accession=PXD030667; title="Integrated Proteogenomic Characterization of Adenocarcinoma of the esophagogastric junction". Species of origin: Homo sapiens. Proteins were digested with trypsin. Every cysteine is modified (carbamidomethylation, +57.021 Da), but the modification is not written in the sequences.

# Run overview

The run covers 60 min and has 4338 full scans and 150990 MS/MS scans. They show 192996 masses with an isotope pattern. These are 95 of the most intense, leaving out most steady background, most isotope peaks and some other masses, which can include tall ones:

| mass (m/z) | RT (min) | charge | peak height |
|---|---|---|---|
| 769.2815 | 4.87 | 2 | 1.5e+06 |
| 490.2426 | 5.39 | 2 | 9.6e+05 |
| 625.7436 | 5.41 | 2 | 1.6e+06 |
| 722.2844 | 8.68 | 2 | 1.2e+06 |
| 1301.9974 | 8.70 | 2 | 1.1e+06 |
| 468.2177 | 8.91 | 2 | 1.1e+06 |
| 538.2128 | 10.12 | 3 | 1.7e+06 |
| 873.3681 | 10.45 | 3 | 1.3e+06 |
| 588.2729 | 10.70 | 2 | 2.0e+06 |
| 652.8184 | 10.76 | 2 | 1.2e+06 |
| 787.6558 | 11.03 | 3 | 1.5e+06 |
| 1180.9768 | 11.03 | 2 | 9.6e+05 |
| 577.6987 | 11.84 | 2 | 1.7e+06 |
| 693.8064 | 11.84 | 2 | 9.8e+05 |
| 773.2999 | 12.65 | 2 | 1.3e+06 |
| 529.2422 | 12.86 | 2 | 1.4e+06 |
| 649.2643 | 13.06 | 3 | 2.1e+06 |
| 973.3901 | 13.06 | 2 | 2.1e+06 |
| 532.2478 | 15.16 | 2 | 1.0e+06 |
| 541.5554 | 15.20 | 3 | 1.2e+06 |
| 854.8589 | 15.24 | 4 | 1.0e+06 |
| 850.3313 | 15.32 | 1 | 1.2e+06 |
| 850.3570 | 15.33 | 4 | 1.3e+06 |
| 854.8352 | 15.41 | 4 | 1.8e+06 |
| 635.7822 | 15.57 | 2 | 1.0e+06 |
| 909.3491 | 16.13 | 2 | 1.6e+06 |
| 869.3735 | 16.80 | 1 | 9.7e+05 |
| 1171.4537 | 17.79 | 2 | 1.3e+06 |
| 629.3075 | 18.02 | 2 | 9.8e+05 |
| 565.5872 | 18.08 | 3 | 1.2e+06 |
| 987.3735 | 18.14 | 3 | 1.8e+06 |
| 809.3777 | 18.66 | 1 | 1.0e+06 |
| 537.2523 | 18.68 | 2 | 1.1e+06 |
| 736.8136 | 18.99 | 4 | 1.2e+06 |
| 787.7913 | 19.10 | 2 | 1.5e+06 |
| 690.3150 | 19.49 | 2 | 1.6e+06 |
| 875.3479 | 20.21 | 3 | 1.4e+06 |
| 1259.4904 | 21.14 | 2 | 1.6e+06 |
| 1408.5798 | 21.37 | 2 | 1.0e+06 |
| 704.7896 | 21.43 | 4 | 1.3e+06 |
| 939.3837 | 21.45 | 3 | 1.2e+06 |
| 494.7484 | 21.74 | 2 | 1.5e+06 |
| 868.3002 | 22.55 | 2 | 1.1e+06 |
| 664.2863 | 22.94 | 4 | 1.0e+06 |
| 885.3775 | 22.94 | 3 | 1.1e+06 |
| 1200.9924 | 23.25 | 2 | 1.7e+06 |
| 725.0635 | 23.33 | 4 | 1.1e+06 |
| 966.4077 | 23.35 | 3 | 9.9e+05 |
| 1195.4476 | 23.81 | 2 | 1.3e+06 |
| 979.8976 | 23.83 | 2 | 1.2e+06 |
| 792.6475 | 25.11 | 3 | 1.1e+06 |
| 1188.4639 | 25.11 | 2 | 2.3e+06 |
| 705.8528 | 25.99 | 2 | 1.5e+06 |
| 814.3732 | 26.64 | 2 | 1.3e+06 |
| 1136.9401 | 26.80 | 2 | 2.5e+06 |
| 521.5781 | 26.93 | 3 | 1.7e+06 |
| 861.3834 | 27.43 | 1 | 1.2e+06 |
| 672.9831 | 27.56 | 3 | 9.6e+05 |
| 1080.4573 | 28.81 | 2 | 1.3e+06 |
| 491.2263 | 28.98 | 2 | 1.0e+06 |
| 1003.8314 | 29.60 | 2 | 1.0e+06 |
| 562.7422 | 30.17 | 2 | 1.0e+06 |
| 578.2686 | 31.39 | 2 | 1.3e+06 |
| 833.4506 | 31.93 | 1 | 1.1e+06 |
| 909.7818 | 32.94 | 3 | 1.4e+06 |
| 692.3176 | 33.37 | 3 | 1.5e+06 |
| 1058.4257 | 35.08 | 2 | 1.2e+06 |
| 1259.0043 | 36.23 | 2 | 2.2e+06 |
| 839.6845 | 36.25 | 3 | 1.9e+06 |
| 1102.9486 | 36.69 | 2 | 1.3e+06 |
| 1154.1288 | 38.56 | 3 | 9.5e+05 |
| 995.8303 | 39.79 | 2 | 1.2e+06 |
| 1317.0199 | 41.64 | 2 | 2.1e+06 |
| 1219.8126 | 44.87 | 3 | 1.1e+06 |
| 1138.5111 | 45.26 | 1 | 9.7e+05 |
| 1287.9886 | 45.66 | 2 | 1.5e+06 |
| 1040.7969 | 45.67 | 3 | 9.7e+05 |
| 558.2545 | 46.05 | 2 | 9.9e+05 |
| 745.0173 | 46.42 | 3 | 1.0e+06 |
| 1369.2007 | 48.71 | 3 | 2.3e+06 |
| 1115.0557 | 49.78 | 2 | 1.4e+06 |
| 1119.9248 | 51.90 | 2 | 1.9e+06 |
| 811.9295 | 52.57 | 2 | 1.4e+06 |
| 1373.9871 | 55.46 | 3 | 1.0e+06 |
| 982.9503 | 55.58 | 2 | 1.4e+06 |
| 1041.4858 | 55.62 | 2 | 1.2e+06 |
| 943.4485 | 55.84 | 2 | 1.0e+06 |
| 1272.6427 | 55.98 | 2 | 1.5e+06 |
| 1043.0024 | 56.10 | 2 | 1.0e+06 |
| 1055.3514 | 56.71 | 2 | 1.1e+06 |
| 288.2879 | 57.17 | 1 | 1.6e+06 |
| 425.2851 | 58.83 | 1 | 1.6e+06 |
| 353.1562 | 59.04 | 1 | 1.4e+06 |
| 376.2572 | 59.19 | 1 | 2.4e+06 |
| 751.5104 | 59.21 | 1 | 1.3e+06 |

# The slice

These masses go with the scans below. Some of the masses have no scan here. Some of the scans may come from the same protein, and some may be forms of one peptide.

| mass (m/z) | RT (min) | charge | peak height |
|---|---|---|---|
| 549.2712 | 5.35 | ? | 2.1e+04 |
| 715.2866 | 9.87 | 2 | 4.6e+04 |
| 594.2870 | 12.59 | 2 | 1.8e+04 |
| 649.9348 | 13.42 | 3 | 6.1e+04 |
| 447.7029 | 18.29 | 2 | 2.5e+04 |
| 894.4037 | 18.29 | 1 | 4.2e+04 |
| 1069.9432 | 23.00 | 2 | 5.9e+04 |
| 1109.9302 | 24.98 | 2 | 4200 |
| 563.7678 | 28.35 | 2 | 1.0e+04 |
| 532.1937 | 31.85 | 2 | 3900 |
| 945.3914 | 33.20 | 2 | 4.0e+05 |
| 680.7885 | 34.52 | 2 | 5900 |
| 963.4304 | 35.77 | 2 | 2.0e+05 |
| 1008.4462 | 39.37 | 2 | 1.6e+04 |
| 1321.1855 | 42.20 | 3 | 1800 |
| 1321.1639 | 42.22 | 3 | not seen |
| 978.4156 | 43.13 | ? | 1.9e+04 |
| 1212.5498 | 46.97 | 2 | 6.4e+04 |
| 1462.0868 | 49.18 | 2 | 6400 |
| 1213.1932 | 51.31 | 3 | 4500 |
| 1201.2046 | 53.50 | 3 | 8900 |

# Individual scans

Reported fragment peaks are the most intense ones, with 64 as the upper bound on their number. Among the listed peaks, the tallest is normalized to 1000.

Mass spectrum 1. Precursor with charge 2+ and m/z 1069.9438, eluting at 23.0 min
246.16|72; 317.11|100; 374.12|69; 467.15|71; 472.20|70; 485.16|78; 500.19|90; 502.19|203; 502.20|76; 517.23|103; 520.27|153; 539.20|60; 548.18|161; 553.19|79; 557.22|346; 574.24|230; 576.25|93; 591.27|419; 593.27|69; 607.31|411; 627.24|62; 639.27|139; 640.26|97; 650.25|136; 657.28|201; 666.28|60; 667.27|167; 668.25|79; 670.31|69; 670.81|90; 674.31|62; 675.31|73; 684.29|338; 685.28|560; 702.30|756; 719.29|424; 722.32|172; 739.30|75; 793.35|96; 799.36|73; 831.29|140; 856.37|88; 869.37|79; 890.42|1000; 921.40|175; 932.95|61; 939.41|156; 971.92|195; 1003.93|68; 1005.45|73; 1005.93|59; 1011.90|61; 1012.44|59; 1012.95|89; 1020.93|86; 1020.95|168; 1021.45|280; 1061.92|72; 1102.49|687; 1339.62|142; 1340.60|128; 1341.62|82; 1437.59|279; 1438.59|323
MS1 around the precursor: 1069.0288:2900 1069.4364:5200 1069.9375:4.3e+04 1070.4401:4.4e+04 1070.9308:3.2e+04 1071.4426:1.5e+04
Peak annotations:
- 520.27: y6
- 607.31: y7 +S
- 722.32: y8 +D
- 890.42: y10 +PA
- 1005.45: y11 +D
- 1102.49: y12 +P
- 1437.59: y15 +PGT(+79.97)
- 719.29: y15++
- 517.23: b5
- 574.24: b6 +G
- 702.30: b7 +Q
- 799.36: b8 +P
- 856.37: b9 +G
- 593.27: y13-H3PO4++
- 1339.62: y15-H3PO4
- 670.31: y15-H3PO4++
- 500.19: b5-NH3
- 557.22: b6-NH3
- 684.29: b7-H2O
- 685.28: b7-NH3
- 939.41: b10-H3PO4
- 674.31: a7
- 1020.95: precursor-H3PO4++
- 317.11: int SDN
- 548.18: int PGT(+79.97)PD
- 670.81: y15-H3PO4++ M+1
- 1021.45: precursor-H3PO4++ M+1
- 1438.59: y15 M+1
Sequence: SLSDNGQPGT(+79.97)PDPADSGGTSAK (0.99)

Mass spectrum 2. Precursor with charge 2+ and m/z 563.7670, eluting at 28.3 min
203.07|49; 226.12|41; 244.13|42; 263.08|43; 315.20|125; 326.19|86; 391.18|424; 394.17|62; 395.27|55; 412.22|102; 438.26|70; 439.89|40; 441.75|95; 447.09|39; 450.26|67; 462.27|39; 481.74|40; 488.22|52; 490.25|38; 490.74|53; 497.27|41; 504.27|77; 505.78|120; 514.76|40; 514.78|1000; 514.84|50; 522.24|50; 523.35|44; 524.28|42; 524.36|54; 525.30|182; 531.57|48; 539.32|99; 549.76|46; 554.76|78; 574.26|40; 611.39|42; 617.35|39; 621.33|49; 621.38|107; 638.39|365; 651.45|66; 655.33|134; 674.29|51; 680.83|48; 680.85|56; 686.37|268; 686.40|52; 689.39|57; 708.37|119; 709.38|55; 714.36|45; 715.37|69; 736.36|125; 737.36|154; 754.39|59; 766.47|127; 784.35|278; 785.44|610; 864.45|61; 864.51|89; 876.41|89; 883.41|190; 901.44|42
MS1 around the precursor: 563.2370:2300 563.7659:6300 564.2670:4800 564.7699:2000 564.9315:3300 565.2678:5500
Peak annotations:
- 263.08: y2 +DE
- 391.18: y3 +K
- 504.27: y4 +I
- 617.35: y5 +L
- 784.35: y6 +S(+79.97)
- 883.41: y7 +V
- 244.13: b2 +DK
- 736.36: b6
- 864.45: b7 +K
- 490.25: b8++ +D
- 686.37: y6-H3PO4
- 785.44: y7-H3PO4
- 226.12: b2-H2O
- 412.22: b4-H3PO4
- 525.30: b5-H3PO4
- 638.39: b6-H3PO4
- 766.47: b7-H3PO4
- 481.74: b8-NH3++
- 315.20: a3
- 708.37: a6
- 514.78: precursor-H3PO4++
- 554.76: precursor-H2O++
- 394.17: int S(+79.97)LI
Sequence: DKVS(+79.97)LIKDE (0.99)

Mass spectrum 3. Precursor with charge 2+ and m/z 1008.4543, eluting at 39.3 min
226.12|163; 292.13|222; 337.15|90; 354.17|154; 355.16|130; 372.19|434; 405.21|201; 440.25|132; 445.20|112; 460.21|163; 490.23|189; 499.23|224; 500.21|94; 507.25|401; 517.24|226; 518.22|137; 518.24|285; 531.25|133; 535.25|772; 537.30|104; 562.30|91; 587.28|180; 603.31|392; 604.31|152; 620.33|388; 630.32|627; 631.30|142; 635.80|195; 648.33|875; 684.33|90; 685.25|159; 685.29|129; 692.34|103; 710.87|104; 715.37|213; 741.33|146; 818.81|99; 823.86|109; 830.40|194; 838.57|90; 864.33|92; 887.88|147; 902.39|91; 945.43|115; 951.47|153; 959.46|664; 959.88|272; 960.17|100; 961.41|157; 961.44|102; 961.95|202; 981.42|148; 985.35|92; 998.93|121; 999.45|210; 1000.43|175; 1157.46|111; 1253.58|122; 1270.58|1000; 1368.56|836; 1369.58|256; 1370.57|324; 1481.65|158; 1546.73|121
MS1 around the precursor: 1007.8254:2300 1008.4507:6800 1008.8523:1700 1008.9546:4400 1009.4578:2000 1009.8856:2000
Peak annotations:
- 685.25: y5
- 1368.56: y11
- 1481.65: y12 +L
- 741.33: y12++
- 372.19: b4
- 535.25: b5 +Y
- 648.33: b6 +L
- 587.28: y5-H3PO4
- 715.37: y6-H3PO4
- 830.40: y7-H3PO4
- 945.43: y8-H3PO4
- 1270.58: y11-H3PO4
- 635.80: y11-H3PO4++
- 692.34: y12-H3PO4++
- 1546.73: y13-H3PO4
- 226.12: b3-H2O
- 354.17: b4-H2O
- 355.16: b4-NH3
- 517.24: b5-H2O
- 518.22: b5-NH3
- 630.32: b6-H2O
- 631.30: b6-NH3
- 620.33: a6
- 959.46: precursor-H3PO4++
- 999.45: precursor-H2O++
- 292.13: int QY
- 405.21: int QYL
Sequence: GSVQYLPDLDDKNS(+79.97)QEK (0.90)

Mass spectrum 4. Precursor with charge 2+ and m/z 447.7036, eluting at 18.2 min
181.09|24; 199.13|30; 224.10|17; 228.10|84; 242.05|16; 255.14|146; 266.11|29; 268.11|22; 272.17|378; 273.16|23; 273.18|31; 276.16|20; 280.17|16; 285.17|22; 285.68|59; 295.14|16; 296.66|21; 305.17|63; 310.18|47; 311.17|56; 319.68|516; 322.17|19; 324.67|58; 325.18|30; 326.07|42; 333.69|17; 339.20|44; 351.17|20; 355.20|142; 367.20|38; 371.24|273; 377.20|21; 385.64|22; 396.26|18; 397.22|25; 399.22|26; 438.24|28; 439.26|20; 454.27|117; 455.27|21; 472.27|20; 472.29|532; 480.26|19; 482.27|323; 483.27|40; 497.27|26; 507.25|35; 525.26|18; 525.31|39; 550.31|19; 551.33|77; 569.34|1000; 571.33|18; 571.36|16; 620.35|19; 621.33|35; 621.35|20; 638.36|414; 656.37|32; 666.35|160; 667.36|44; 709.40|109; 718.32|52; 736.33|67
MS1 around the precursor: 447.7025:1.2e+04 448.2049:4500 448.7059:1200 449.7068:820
Peak annotations:
- 272.17: y2 +PR
- 371.24: y3 +V
- 472.29: y4 +T
- 569.34: y5 +P
- 285.17: y5++
- 736.33: y6 +S(+79.97)
- 326.07: b3 +SAS(+79.97)
- 255.14: y2-NH3
- 454.27: y4-H2O
- 551.33: y5-H2O
- 276.16: y5-H2O++
- 638.36: y6-H3PO4
- 718.32: y6-H2O
- 319.68: y6-H3PO4++
- 709.40: y7-H3PO4
- 355.20: y7-H3PO4++
- 228.10: b3-H3PO4
- 525.26: b6-H3PO4
Sequence: SAS(+79.97)PTVPR (0.95)

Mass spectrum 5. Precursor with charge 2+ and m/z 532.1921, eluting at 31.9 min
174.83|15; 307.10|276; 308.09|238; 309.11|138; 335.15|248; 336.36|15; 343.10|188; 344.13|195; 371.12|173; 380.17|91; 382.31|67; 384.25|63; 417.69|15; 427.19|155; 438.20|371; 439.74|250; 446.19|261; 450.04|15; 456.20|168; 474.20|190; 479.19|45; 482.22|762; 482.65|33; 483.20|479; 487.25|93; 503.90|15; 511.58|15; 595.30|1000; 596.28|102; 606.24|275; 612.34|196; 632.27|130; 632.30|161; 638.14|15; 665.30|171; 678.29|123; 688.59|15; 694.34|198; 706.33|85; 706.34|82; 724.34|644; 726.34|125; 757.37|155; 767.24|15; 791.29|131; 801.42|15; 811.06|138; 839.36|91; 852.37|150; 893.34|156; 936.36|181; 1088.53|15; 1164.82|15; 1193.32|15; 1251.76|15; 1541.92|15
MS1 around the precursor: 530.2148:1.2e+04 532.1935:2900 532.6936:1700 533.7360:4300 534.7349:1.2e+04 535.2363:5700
Peak annotations:
- 335.15: y2 +CR
- 482.22: y3 +F
- 595.30: y4 +I
- 724.34: y5 +E
- 839.36: y6 +D
- 706.34: y5-H2O
- 371.12: b4-H3PO4
- 483.20: precursor-H3PO4++
Sequence: GS(+79.97)DEIFCR (0.99)

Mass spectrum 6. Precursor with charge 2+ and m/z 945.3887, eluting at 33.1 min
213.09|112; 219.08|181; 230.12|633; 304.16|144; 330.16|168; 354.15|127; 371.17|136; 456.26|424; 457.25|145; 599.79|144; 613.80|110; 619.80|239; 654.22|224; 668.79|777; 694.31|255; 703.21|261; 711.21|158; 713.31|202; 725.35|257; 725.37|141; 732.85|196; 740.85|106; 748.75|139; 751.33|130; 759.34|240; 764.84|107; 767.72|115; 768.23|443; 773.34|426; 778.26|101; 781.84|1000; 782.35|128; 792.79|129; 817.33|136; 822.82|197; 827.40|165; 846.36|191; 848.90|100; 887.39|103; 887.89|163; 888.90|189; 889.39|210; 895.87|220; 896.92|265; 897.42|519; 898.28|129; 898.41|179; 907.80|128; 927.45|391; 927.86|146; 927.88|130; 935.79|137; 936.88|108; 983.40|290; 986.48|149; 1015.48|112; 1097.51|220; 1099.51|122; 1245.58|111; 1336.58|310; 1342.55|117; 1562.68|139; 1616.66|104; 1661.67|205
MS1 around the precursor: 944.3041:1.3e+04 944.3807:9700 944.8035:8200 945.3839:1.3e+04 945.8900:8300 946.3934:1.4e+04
Peak annotations:
- 230.12: y2 +PN
- 456.26: b4
- 725.35: b7 +PGD
- 927.45: b9 +TT
- 1342.55: b12 +S(+79.97)TF
- 213.09: y2-NH3
- 1097.51: b11-H3PO4
- 1562.68: b15-H3PO4
- 781.84: b15-H3PO4++
- 936.88: precursor-NH3++
Sequence: EGLRPGDTTS(+79.97)TFCGTPN (0.55) / EGLRPGDTTST(+79.97)FCGTPN (0.25) / EGLRPGDTTSTFCGT(+79.97)PN (0.10)

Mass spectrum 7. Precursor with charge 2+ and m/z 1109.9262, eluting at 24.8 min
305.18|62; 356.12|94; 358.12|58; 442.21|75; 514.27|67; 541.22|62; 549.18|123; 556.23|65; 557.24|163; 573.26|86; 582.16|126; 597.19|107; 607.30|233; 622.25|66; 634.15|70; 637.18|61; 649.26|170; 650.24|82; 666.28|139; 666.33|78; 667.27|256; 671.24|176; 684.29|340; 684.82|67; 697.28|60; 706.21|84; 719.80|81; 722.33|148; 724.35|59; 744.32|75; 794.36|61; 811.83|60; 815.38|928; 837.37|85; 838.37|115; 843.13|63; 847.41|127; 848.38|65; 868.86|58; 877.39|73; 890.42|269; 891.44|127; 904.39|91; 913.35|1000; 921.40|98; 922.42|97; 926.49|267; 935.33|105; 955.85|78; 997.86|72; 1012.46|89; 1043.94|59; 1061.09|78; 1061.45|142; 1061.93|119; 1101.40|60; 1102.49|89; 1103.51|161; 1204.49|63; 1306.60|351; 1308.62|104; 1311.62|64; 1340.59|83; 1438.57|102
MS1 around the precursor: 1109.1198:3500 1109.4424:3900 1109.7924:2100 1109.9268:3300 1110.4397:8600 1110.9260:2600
Compared with scan 1, the neutral mass is about 79.96 Da heavier. The peaks in common include that scan's y7, y8, y10 and y12. Moved by the same mass: scan 1's b5 to 597.19.
Peak annotations:
- 305.18: y3 +SAK
- 607.30: y7
- 722.33: y8 +D
- 890.42: y10 +PA
- 1102.49: y12 +PD
- 811.83: y17++
- 868.86: y18++ +N
- 597.19: b5
- 877.39: y19-H3PO4++
- 556.23: b6-H3PO4
- 637.18: b6-NH3
- 684.29: b7-H3PO4
- 838.37: b9-H3PO4
- 1101.40: precursor-NH3++
Sequence: S(+79.97)LSDNGQPGT(+79.97)PDPADSGGTSAK (0.80) / SLS(+79.97)DNGQPGT(+79.97)PDPADSGGTSAK (0.20)

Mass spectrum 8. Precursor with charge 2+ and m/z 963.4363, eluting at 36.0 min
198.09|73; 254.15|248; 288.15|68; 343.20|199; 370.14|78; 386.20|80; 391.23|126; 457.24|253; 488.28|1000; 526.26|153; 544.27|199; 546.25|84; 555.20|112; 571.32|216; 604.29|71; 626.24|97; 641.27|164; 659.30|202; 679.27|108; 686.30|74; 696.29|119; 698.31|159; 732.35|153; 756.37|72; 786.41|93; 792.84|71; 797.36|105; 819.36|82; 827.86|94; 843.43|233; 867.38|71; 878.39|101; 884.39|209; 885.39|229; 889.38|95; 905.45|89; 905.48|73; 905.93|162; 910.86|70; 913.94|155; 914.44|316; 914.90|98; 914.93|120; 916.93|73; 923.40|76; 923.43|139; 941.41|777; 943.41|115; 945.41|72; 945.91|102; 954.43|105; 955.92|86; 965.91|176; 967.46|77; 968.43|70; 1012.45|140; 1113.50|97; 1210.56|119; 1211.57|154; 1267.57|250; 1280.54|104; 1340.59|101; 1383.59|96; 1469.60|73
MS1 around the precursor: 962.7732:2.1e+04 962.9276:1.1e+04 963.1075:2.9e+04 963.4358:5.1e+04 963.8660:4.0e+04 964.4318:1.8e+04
Peak annotations:
- 391.23: y3 +PFK
- 488.28: y4 +P
- 797.36: y6 +QT(+79.97)
- 884.39: y7 +S
- 941.41: y8 +G
- 1012.45: y9 +A
- 1113.50: y10 +T
- 1210.56: y11 +P
- 1267.57: y12 +G
- 827.86: y16++
- 343.20: b4
- 457.24: b5 +N
- 544.27: b6 +S
- 659.30: b7 +D
- 571.32: y5-H3PO4
- 786.41: y7-H3PO4
- 843.43: y8-H3PO4
- 923.40: y8-H2O
- 254.15: b3-H2O
- 526.26: b6-H2O
- 698.31: b8-H2O
- 968.43: b11-NH3
- 1340.59: b15-H3PO4
- 914.44: precursor-H3PO4++
- 954.43: precursor-H2O++
- 885.39: y7 M+1
- 1211.57: y11 M+1
Sequence: ASIANSDGPTAGSQT(+79.97)PPFK (0.98)

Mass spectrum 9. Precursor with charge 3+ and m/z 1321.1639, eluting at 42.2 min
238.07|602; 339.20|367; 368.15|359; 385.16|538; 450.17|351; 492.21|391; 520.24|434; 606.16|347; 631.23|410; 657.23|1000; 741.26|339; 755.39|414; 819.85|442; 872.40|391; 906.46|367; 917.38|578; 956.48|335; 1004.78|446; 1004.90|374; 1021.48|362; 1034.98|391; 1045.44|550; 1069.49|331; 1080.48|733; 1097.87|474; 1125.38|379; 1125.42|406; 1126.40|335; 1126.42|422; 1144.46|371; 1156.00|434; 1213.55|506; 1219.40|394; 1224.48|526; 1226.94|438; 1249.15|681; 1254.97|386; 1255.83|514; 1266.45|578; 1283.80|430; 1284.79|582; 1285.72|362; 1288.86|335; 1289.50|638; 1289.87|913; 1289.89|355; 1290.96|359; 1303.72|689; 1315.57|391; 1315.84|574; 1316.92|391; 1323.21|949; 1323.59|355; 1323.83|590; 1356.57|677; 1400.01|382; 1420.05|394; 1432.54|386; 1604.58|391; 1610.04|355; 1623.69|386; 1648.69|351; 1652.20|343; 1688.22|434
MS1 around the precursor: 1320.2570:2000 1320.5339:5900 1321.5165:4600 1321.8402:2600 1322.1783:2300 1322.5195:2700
Peak annotations:
- 906.46: y10
- 1021.48: y11 +D
- 819.85: y16++
- 492.21: b4
- 1125.38: b10
Sequence: EYQANDSDSDGPILY(+79.97)TDDEDEDEDEDGSGESALASK (0.30) / EY(+79.97)QANDSDSDGPILYTDDEDEDEDEDGSGESALASK (0.15) / EYQANDS(+79.97)DSDGPILYTDDEDEDEDEDGSGESALASK (0.10) / EYQANDSDS(+79.97)DGPILYTDDEDEDEDEDGSGESALASK (0.05)

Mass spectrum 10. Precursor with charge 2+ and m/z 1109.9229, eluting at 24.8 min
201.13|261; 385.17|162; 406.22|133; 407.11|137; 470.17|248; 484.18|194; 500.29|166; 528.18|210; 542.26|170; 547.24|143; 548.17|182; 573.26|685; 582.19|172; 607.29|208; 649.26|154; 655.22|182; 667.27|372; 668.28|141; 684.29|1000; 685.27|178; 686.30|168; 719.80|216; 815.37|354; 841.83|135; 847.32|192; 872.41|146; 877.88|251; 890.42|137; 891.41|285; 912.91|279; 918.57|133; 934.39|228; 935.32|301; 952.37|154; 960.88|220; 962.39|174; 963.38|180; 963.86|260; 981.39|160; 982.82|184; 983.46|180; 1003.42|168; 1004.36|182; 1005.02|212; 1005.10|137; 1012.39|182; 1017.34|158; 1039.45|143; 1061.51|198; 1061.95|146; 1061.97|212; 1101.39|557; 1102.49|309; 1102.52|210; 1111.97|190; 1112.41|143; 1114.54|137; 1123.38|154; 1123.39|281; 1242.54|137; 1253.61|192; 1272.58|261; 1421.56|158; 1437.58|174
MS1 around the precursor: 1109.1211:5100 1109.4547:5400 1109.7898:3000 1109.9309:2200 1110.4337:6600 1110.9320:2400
Peak annotations:
- 890.42: y10
- 1102.49: y12 +PD
- 1437.58: y15 +PGT(+79.97)
- 201.13: y2-NH3
- 872.41: y10-H2O
- 1242.54: y14-H3PO4
- 960.88: y20-H2O++
- 385.17: b4-H3PO4
- 684.29: b7-H3PO4
Sequence: S(+79.97)LSDNGQPGT(+79.97)PDPADSGGTSAK (0.30) / SLS(+79.97)DNGQPGT(+79.97)PDPADSGGTSAK (0.25)

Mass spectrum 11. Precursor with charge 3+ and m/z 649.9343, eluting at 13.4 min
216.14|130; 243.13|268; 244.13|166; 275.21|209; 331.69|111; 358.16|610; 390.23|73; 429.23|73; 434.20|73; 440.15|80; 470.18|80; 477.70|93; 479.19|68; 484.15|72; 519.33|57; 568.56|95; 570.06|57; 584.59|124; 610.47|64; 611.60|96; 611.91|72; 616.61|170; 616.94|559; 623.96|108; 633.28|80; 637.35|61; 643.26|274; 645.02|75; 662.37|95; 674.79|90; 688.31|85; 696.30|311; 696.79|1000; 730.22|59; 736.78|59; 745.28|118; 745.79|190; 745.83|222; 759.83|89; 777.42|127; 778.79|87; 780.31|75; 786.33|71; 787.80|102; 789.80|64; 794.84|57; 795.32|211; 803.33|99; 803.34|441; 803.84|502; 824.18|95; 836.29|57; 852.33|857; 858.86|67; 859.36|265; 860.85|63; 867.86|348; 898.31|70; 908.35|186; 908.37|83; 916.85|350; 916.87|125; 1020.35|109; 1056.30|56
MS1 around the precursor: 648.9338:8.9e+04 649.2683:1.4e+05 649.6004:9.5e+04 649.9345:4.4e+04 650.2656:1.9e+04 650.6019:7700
Peak annotations: none made
Sequence: no reliable match

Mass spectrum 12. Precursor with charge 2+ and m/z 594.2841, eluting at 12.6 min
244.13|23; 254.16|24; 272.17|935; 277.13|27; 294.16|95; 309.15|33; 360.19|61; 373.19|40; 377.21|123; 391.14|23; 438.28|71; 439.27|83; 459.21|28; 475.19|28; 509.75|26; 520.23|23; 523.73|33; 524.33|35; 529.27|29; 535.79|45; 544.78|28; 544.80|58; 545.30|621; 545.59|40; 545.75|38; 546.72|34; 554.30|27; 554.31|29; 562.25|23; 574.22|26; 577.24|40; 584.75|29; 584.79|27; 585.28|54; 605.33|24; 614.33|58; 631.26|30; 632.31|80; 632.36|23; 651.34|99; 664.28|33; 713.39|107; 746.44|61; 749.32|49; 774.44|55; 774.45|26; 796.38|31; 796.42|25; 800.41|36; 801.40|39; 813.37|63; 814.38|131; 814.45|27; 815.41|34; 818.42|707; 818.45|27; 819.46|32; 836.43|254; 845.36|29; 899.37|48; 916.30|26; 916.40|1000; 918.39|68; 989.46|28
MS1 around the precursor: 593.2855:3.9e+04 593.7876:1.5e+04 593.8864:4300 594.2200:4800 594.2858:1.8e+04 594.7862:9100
Peak annotations:
- 272.17: y2 +PR
- 614.33: y6
- 713.39: y7 +V
- 294.16: b2 +RH
- 475.19: b3 +T(+79.97)
- 631.26: b5 +VG
- 916.40: b8 +VAD
- 254.16: y2-H2O
- 796.42: y8-H3PO4
- 377.21: b3-H3PO4
- 632.36: b6-H3PO4
- 818.42: b8-H3PO4
- 899.37: b8-NH3
- 545.30: precursor-H3PO4++
- 585.28: precursor-H2O++
Sequence: RHT(+79.97)VGVADPR (0.99)

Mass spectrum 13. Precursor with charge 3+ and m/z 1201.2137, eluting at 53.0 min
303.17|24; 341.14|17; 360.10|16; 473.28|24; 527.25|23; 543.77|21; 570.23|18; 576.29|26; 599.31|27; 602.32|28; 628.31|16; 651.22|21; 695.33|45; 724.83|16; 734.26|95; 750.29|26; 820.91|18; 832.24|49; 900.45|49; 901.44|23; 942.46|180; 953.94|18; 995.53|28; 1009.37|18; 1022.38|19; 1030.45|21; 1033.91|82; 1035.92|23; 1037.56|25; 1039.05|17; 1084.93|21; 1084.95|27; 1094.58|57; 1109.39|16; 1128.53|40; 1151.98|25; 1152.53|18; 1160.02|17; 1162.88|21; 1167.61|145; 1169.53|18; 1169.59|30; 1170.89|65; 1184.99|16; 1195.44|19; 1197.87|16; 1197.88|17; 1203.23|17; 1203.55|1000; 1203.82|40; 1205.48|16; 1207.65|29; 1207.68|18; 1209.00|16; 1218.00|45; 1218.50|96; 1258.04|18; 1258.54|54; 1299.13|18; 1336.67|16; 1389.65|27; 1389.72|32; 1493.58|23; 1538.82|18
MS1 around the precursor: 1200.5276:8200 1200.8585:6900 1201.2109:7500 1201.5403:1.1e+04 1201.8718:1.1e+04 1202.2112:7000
Peak annotations:
- 303.17: y2 +QR
- 473.28: y4 +AV
- 602.32: y5 +E
- 942.46: y8 +PDQ
- 1128.53: y10 +GE
- 1033.91: y18++
- 1218.00: y22++
- 900.45: b9
- 1167.61: b12 +PAV
- 527.25: y9-H2O++
- 1209.00: y22-H2O++
- 1258.54: y23-H2O++
- 341.14: int PDQ
- 570.23: int PVDEE
- 1218.50: y22++ M+1
Sequence: GPSPLVTM(+15.99)TPAVPAVTPVDEESS(+79.97)DGEPDQEAVQR (0.30) / GPSPLVTM(+15.99)TPAVPAVTPVDEES(+79.97)SDGEPDQEAVQR (0.30)

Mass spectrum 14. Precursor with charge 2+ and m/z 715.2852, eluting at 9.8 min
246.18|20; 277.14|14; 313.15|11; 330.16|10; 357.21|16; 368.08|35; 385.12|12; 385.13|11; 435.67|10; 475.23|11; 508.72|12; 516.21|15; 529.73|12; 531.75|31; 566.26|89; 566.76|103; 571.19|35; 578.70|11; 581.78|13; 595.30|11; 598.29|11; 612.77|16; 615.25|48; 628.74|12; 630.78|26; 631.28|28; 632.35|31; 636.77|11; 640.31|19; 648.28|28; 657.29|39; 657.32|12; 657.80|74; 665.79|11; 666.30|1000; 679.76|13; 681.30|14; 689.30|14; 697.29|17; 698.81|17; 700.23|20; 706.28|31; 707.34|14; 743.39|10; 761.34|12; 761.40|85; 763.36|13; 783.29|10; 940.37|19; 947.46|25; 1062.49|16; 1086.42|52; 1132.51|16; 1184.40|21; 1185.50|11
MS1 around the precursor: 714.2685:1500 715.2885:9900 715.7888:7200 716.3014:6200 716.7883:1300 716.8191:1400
Peak annotations:
- 246.18: y2 +VK
- 632.35: y5 +KEE
- 761.40: y6 +E
- 947.46: y8 +GE
- 1062.49: y9 +D
- 531.75: y9++
- 615.25: y10++ +S(+79.97)
- 679.76: y11++ +E
- 368.08: b3 +AES(+79.97)
- 1184.40: b10
- 357.21: y3-H2O
- 743.39: y6-H2O
- 566.26: y10-H3PO4++
- 630.78: y11-H3PO4++
- 385.13: b4-H3PO4
- 571.19: b6-H3PO4
- 700.23: b7-H3PO4
- 1086.42: b10-H3PO4
- 1185.50: b11-H3PO4
- 666.30: precursor-H3PO4++
- 706.28: precursor-H2O++
- 566.76: y10-H3PO4++ M+1
Sequence: AES(+79.97)DGEEKEEVK (0.99)

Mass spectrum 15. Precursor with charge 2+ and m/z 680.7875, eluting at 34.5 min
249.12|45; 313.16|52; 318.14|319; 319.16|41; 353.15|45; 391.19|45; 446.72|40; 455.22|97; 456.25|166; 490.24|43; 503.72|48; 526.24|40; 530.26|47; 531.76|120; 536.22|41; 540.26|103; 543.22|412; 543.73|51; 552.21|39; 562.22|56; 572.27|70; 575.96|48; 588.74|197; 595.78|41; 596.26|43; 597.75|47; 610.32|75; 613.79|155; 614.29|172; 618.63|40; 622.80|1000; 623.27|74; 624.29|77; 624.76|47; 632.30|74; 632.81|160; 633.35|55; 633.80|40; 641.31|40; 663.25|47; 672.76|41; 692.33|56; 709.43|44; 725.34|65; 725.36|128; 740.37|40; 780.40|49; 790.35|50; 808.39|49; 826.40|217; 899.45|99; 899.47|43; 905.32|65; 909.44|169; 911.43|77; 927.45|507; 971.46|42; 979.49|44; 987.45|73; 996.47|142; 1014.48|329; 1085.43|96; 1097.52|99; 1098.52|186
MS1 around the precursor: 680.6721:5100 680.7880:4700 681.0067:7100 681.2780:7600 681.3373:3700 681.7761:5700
Peak annotations:
- 905.32: y8
- 456.25: b4
- 610.32: b6 +PG
- 725.36: b7 +D
- 826.40: b8 +T
- 927.45: b9 +T
- 1014.48: b10 +S
- 249.12: y2-H3PO4
- 808.39: b8-H2O
- 909.44: b9-H2O
- 455.22: b9-H2O++
- 996.47: b10-H2O
- 1097.52: b11-H3PO4
- 899.45: a9
Sequence: EGLRPGDTTST(+79.97)F (0.95)

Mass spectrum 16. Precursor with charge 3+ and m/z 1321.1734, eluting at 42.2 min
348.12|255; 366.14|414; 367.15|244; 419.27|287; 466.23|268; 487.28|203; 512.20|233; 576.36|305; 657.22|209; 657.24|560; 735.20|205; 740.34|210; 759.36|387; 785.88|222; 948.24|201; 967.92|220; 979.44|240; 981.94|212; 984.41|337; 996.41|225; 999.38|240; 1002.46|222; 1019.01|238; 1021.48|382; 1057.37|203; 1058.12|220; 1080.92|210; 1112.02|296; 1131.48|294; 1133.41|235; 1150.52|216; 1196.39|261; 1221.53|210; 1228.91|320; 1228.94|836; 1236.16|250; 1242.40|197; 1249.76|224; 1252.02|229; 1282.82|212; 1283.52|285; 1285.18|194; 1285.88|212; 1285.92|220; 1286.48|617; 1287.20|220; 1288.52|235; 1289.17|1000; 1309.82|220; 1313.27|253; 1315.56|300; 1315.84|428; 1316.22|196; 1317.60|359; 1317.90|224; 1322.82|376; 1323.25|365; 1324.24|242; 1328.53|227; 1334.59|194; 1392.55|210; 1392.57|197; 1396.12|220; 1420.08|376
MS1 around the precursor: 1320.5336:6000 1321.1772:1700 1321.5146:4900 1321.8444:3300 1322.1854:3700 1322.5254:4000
Peak annotations:
- 1021.48: y11
- 1150.52: y12 +E
- 999.38: y19++
- 1228.94: y22++ +Y(+79.97)TD
- 1392.55: b13
- 1288.52: precursor-H3PO4+++
Sequence: EYQANDSDSDGPILY(+79.97)TDDEDEDEDEDGSGESALASK (0.35) / EY(+79.97)QANDSDSDGPILYTDDEDEDEDEDGSGESALASK (0.15)

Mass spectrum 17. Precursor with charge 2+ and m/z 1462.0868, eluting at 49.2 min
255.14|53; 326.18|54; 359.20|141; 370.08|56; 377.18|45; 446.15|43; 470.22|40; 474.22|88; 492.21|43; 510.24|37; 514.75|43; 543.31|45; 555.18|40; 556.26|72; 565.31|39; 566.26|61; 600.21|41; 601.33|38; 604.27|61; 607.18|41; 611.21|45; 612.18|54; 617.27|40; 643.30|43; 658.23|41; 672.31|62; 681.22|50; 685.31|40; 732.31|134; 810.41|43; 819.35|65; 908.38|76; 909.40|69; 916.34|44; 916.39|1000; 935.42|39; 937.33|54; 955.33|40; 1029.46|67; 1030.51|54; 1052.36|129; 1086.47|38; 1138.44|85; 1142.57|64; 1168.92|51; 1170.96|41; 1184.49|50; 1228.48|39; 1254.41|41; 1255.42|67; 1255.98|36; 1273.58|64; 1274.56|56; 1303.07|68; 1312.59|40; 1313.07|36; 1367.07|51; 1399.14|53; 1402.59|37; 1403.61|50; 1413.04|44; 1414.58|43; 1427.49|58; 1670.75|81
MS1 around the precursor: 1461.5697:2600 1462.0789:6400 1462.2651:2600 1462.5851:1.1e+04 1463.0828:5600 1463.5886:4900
Peak annotations: none made
Sequence: no confident match

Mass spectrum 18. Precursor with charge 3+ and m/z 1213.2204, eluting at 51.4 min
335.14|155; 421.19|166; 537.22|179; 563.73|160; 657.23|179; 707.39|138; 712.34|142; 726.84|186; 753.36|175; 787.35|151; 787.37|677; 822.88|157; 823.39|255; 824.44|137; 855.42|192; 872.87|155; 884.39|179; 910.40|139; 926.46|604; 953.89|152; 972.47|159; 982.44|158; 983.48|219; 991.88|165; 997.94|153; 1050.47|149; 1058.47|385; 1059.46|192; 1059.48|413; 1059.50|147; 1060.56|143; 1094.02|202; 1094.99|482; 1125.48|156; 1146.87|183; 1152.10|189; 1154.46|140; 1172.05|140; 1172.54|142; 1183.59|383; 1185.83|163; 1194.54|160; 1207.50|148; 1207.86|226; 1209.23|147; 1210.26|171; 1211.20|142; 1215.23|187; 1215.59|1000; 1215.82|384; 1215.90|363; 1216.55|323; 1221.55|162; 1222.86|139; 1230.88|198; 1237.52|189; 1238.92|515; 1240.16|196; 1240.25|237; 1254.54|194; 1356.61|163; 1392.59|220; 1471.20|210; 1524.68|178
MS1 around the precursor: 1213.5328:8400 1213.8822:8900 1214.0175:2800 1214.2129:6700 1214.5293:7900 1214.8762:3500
Peak annotations: none made
Sequence: unknown

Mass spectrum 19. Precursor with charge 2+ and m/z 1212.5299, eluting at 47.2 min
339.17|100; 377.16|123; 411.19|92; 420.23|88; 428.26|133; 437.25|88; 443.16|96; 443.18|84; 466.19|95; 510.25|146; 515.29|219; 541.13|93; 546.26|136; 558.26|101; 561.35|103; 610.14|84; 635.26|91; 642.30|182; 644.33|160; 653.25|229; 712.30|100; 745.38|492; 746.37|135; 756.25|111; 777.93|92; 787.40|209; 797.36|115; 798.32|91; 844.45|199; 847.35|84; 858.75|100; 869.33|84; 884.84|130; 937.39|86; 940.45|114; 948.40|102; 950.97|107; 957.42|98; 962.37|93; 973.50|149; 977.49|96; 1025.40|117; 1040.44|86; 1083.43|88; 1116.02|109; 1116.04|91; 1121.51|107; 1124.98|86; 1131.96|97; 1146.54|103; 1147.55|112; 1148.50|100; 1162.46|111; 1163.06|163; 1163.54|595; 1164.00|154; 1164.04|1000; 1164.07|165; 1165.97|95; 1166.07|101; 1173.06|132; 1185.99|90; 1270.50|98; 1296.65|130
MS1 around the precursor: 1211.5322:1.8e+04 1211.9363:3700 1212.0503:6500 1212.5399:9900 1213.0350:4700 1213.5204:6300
Peak annotations:
- 428.26: y4
- 515.29: y5 +S
- 644.33: y6 +E
- 745.38: y7 +T
- 844.45: y8 +V
- 653.25: b5
- 869.33: b7 +SE
- 1083.43: y19-NH3++
- 642.30: b6-H3PO4
- 1163.54: precursor-H3PO4++
- 1164.04: precursor-H3PO4++ M+1
Sequence: LKES(+79.97)DSEFDSFSQVTESPVGR (0.45) / LKESDS(+79.97)EFDSFSQVTESPVGR (0.35) / LKESDSEFDS(+79.97)FSQVTESPVGR (0.05)

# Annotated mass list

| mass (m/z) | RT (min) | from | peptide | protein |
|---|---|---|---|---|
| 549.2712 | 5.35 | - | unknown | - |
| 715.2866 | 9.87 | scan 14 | AES(+79.97)DGEEKEEVK | UTP20 |
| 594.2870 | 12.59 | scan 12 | RHT(+79.97)VGVADPR | SIK3 (or a close relative) |
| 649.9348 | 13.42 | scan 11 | unknown | - |
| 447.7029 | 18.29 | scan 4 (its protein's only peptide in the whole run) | SAS(+79.97)PTVPR | EVPL (rests on one peptide) |
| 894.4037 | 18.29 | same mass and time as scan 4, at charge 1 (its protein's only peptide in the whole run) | SAS(+79.97)PTVPR | EVPL (rests on one peptide) |
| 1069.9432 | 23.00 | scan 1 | SLSDNGQPGT(+79.97)PDPADSGGTSAK | UTP20 |
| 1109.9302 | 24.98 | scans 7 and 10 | S(+79.97)LSDNGQPGT(+79.97)PDPADSGGTSAK (site uncertain) | UTP20 |
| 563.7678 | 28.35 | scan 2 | DKVS(+79.97)LIKDE | STXBP3 |
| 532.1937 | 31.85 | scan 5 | GS(+79.97)DEIFCR | RAPGEFL1 |
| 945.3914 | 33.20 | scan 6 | EGLRPGDTTS(+79.97)TFCGTPN (site uncertain) | PRKCI |
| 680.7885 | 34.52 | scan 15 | EGLRPGDTTST(+79.97)F | PRKCI |
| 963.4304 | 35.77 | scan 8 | ASIANSDGPTAGSQT(+79.97)PPFK | PHACTR2 |
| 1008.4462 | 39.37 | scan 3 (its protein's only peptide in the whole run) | GSVQYLPDLDDKNS(+79.97)QEK | FETUB (rests on one peptide) |
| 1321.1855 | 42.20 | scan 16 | EYQANDSDSDGPILY(+79.97)TDDEDEDEDEDGSGESALASK (only a guess) | PHACTR2, if the peptide is right |
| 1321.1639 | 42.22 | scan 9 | EYQANDSDSDGPILY(+79.97)TDDEDEDEDEDGSGESALASK (only a guess) | PHACTR2, if the peptide is right |
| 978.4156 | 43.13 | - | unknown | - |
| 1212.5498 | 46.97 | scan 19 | LKES(+79.97)DSEFDSFSQVTESPVGR (site uncertain) | PAN2 |
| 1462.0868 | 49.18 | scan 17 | unknown | - |
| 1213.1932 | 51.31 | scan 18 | unknown | - |
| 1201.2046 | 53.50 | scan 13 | GPSPLVTM(+15.99)TPAVPAVTPVDEESS(+79.97)DGEPDQEAVQR (only a guess) | SIK3, if the peptide is right |

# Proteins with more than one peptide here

- Scans 1, 7 and 14: 2 peptides of Small subunit processome component 20 homolog (UTP20, O75691). These scans cover residues 1732-1753 and 2599-2610 of its 2785 residues. Scan 10 may belong here too.
- Scans 6 and 15: 2 peptides of Protein kinase C iota type (PRKCI, P41743). These scans cover residues 402-418 of its 596 residues.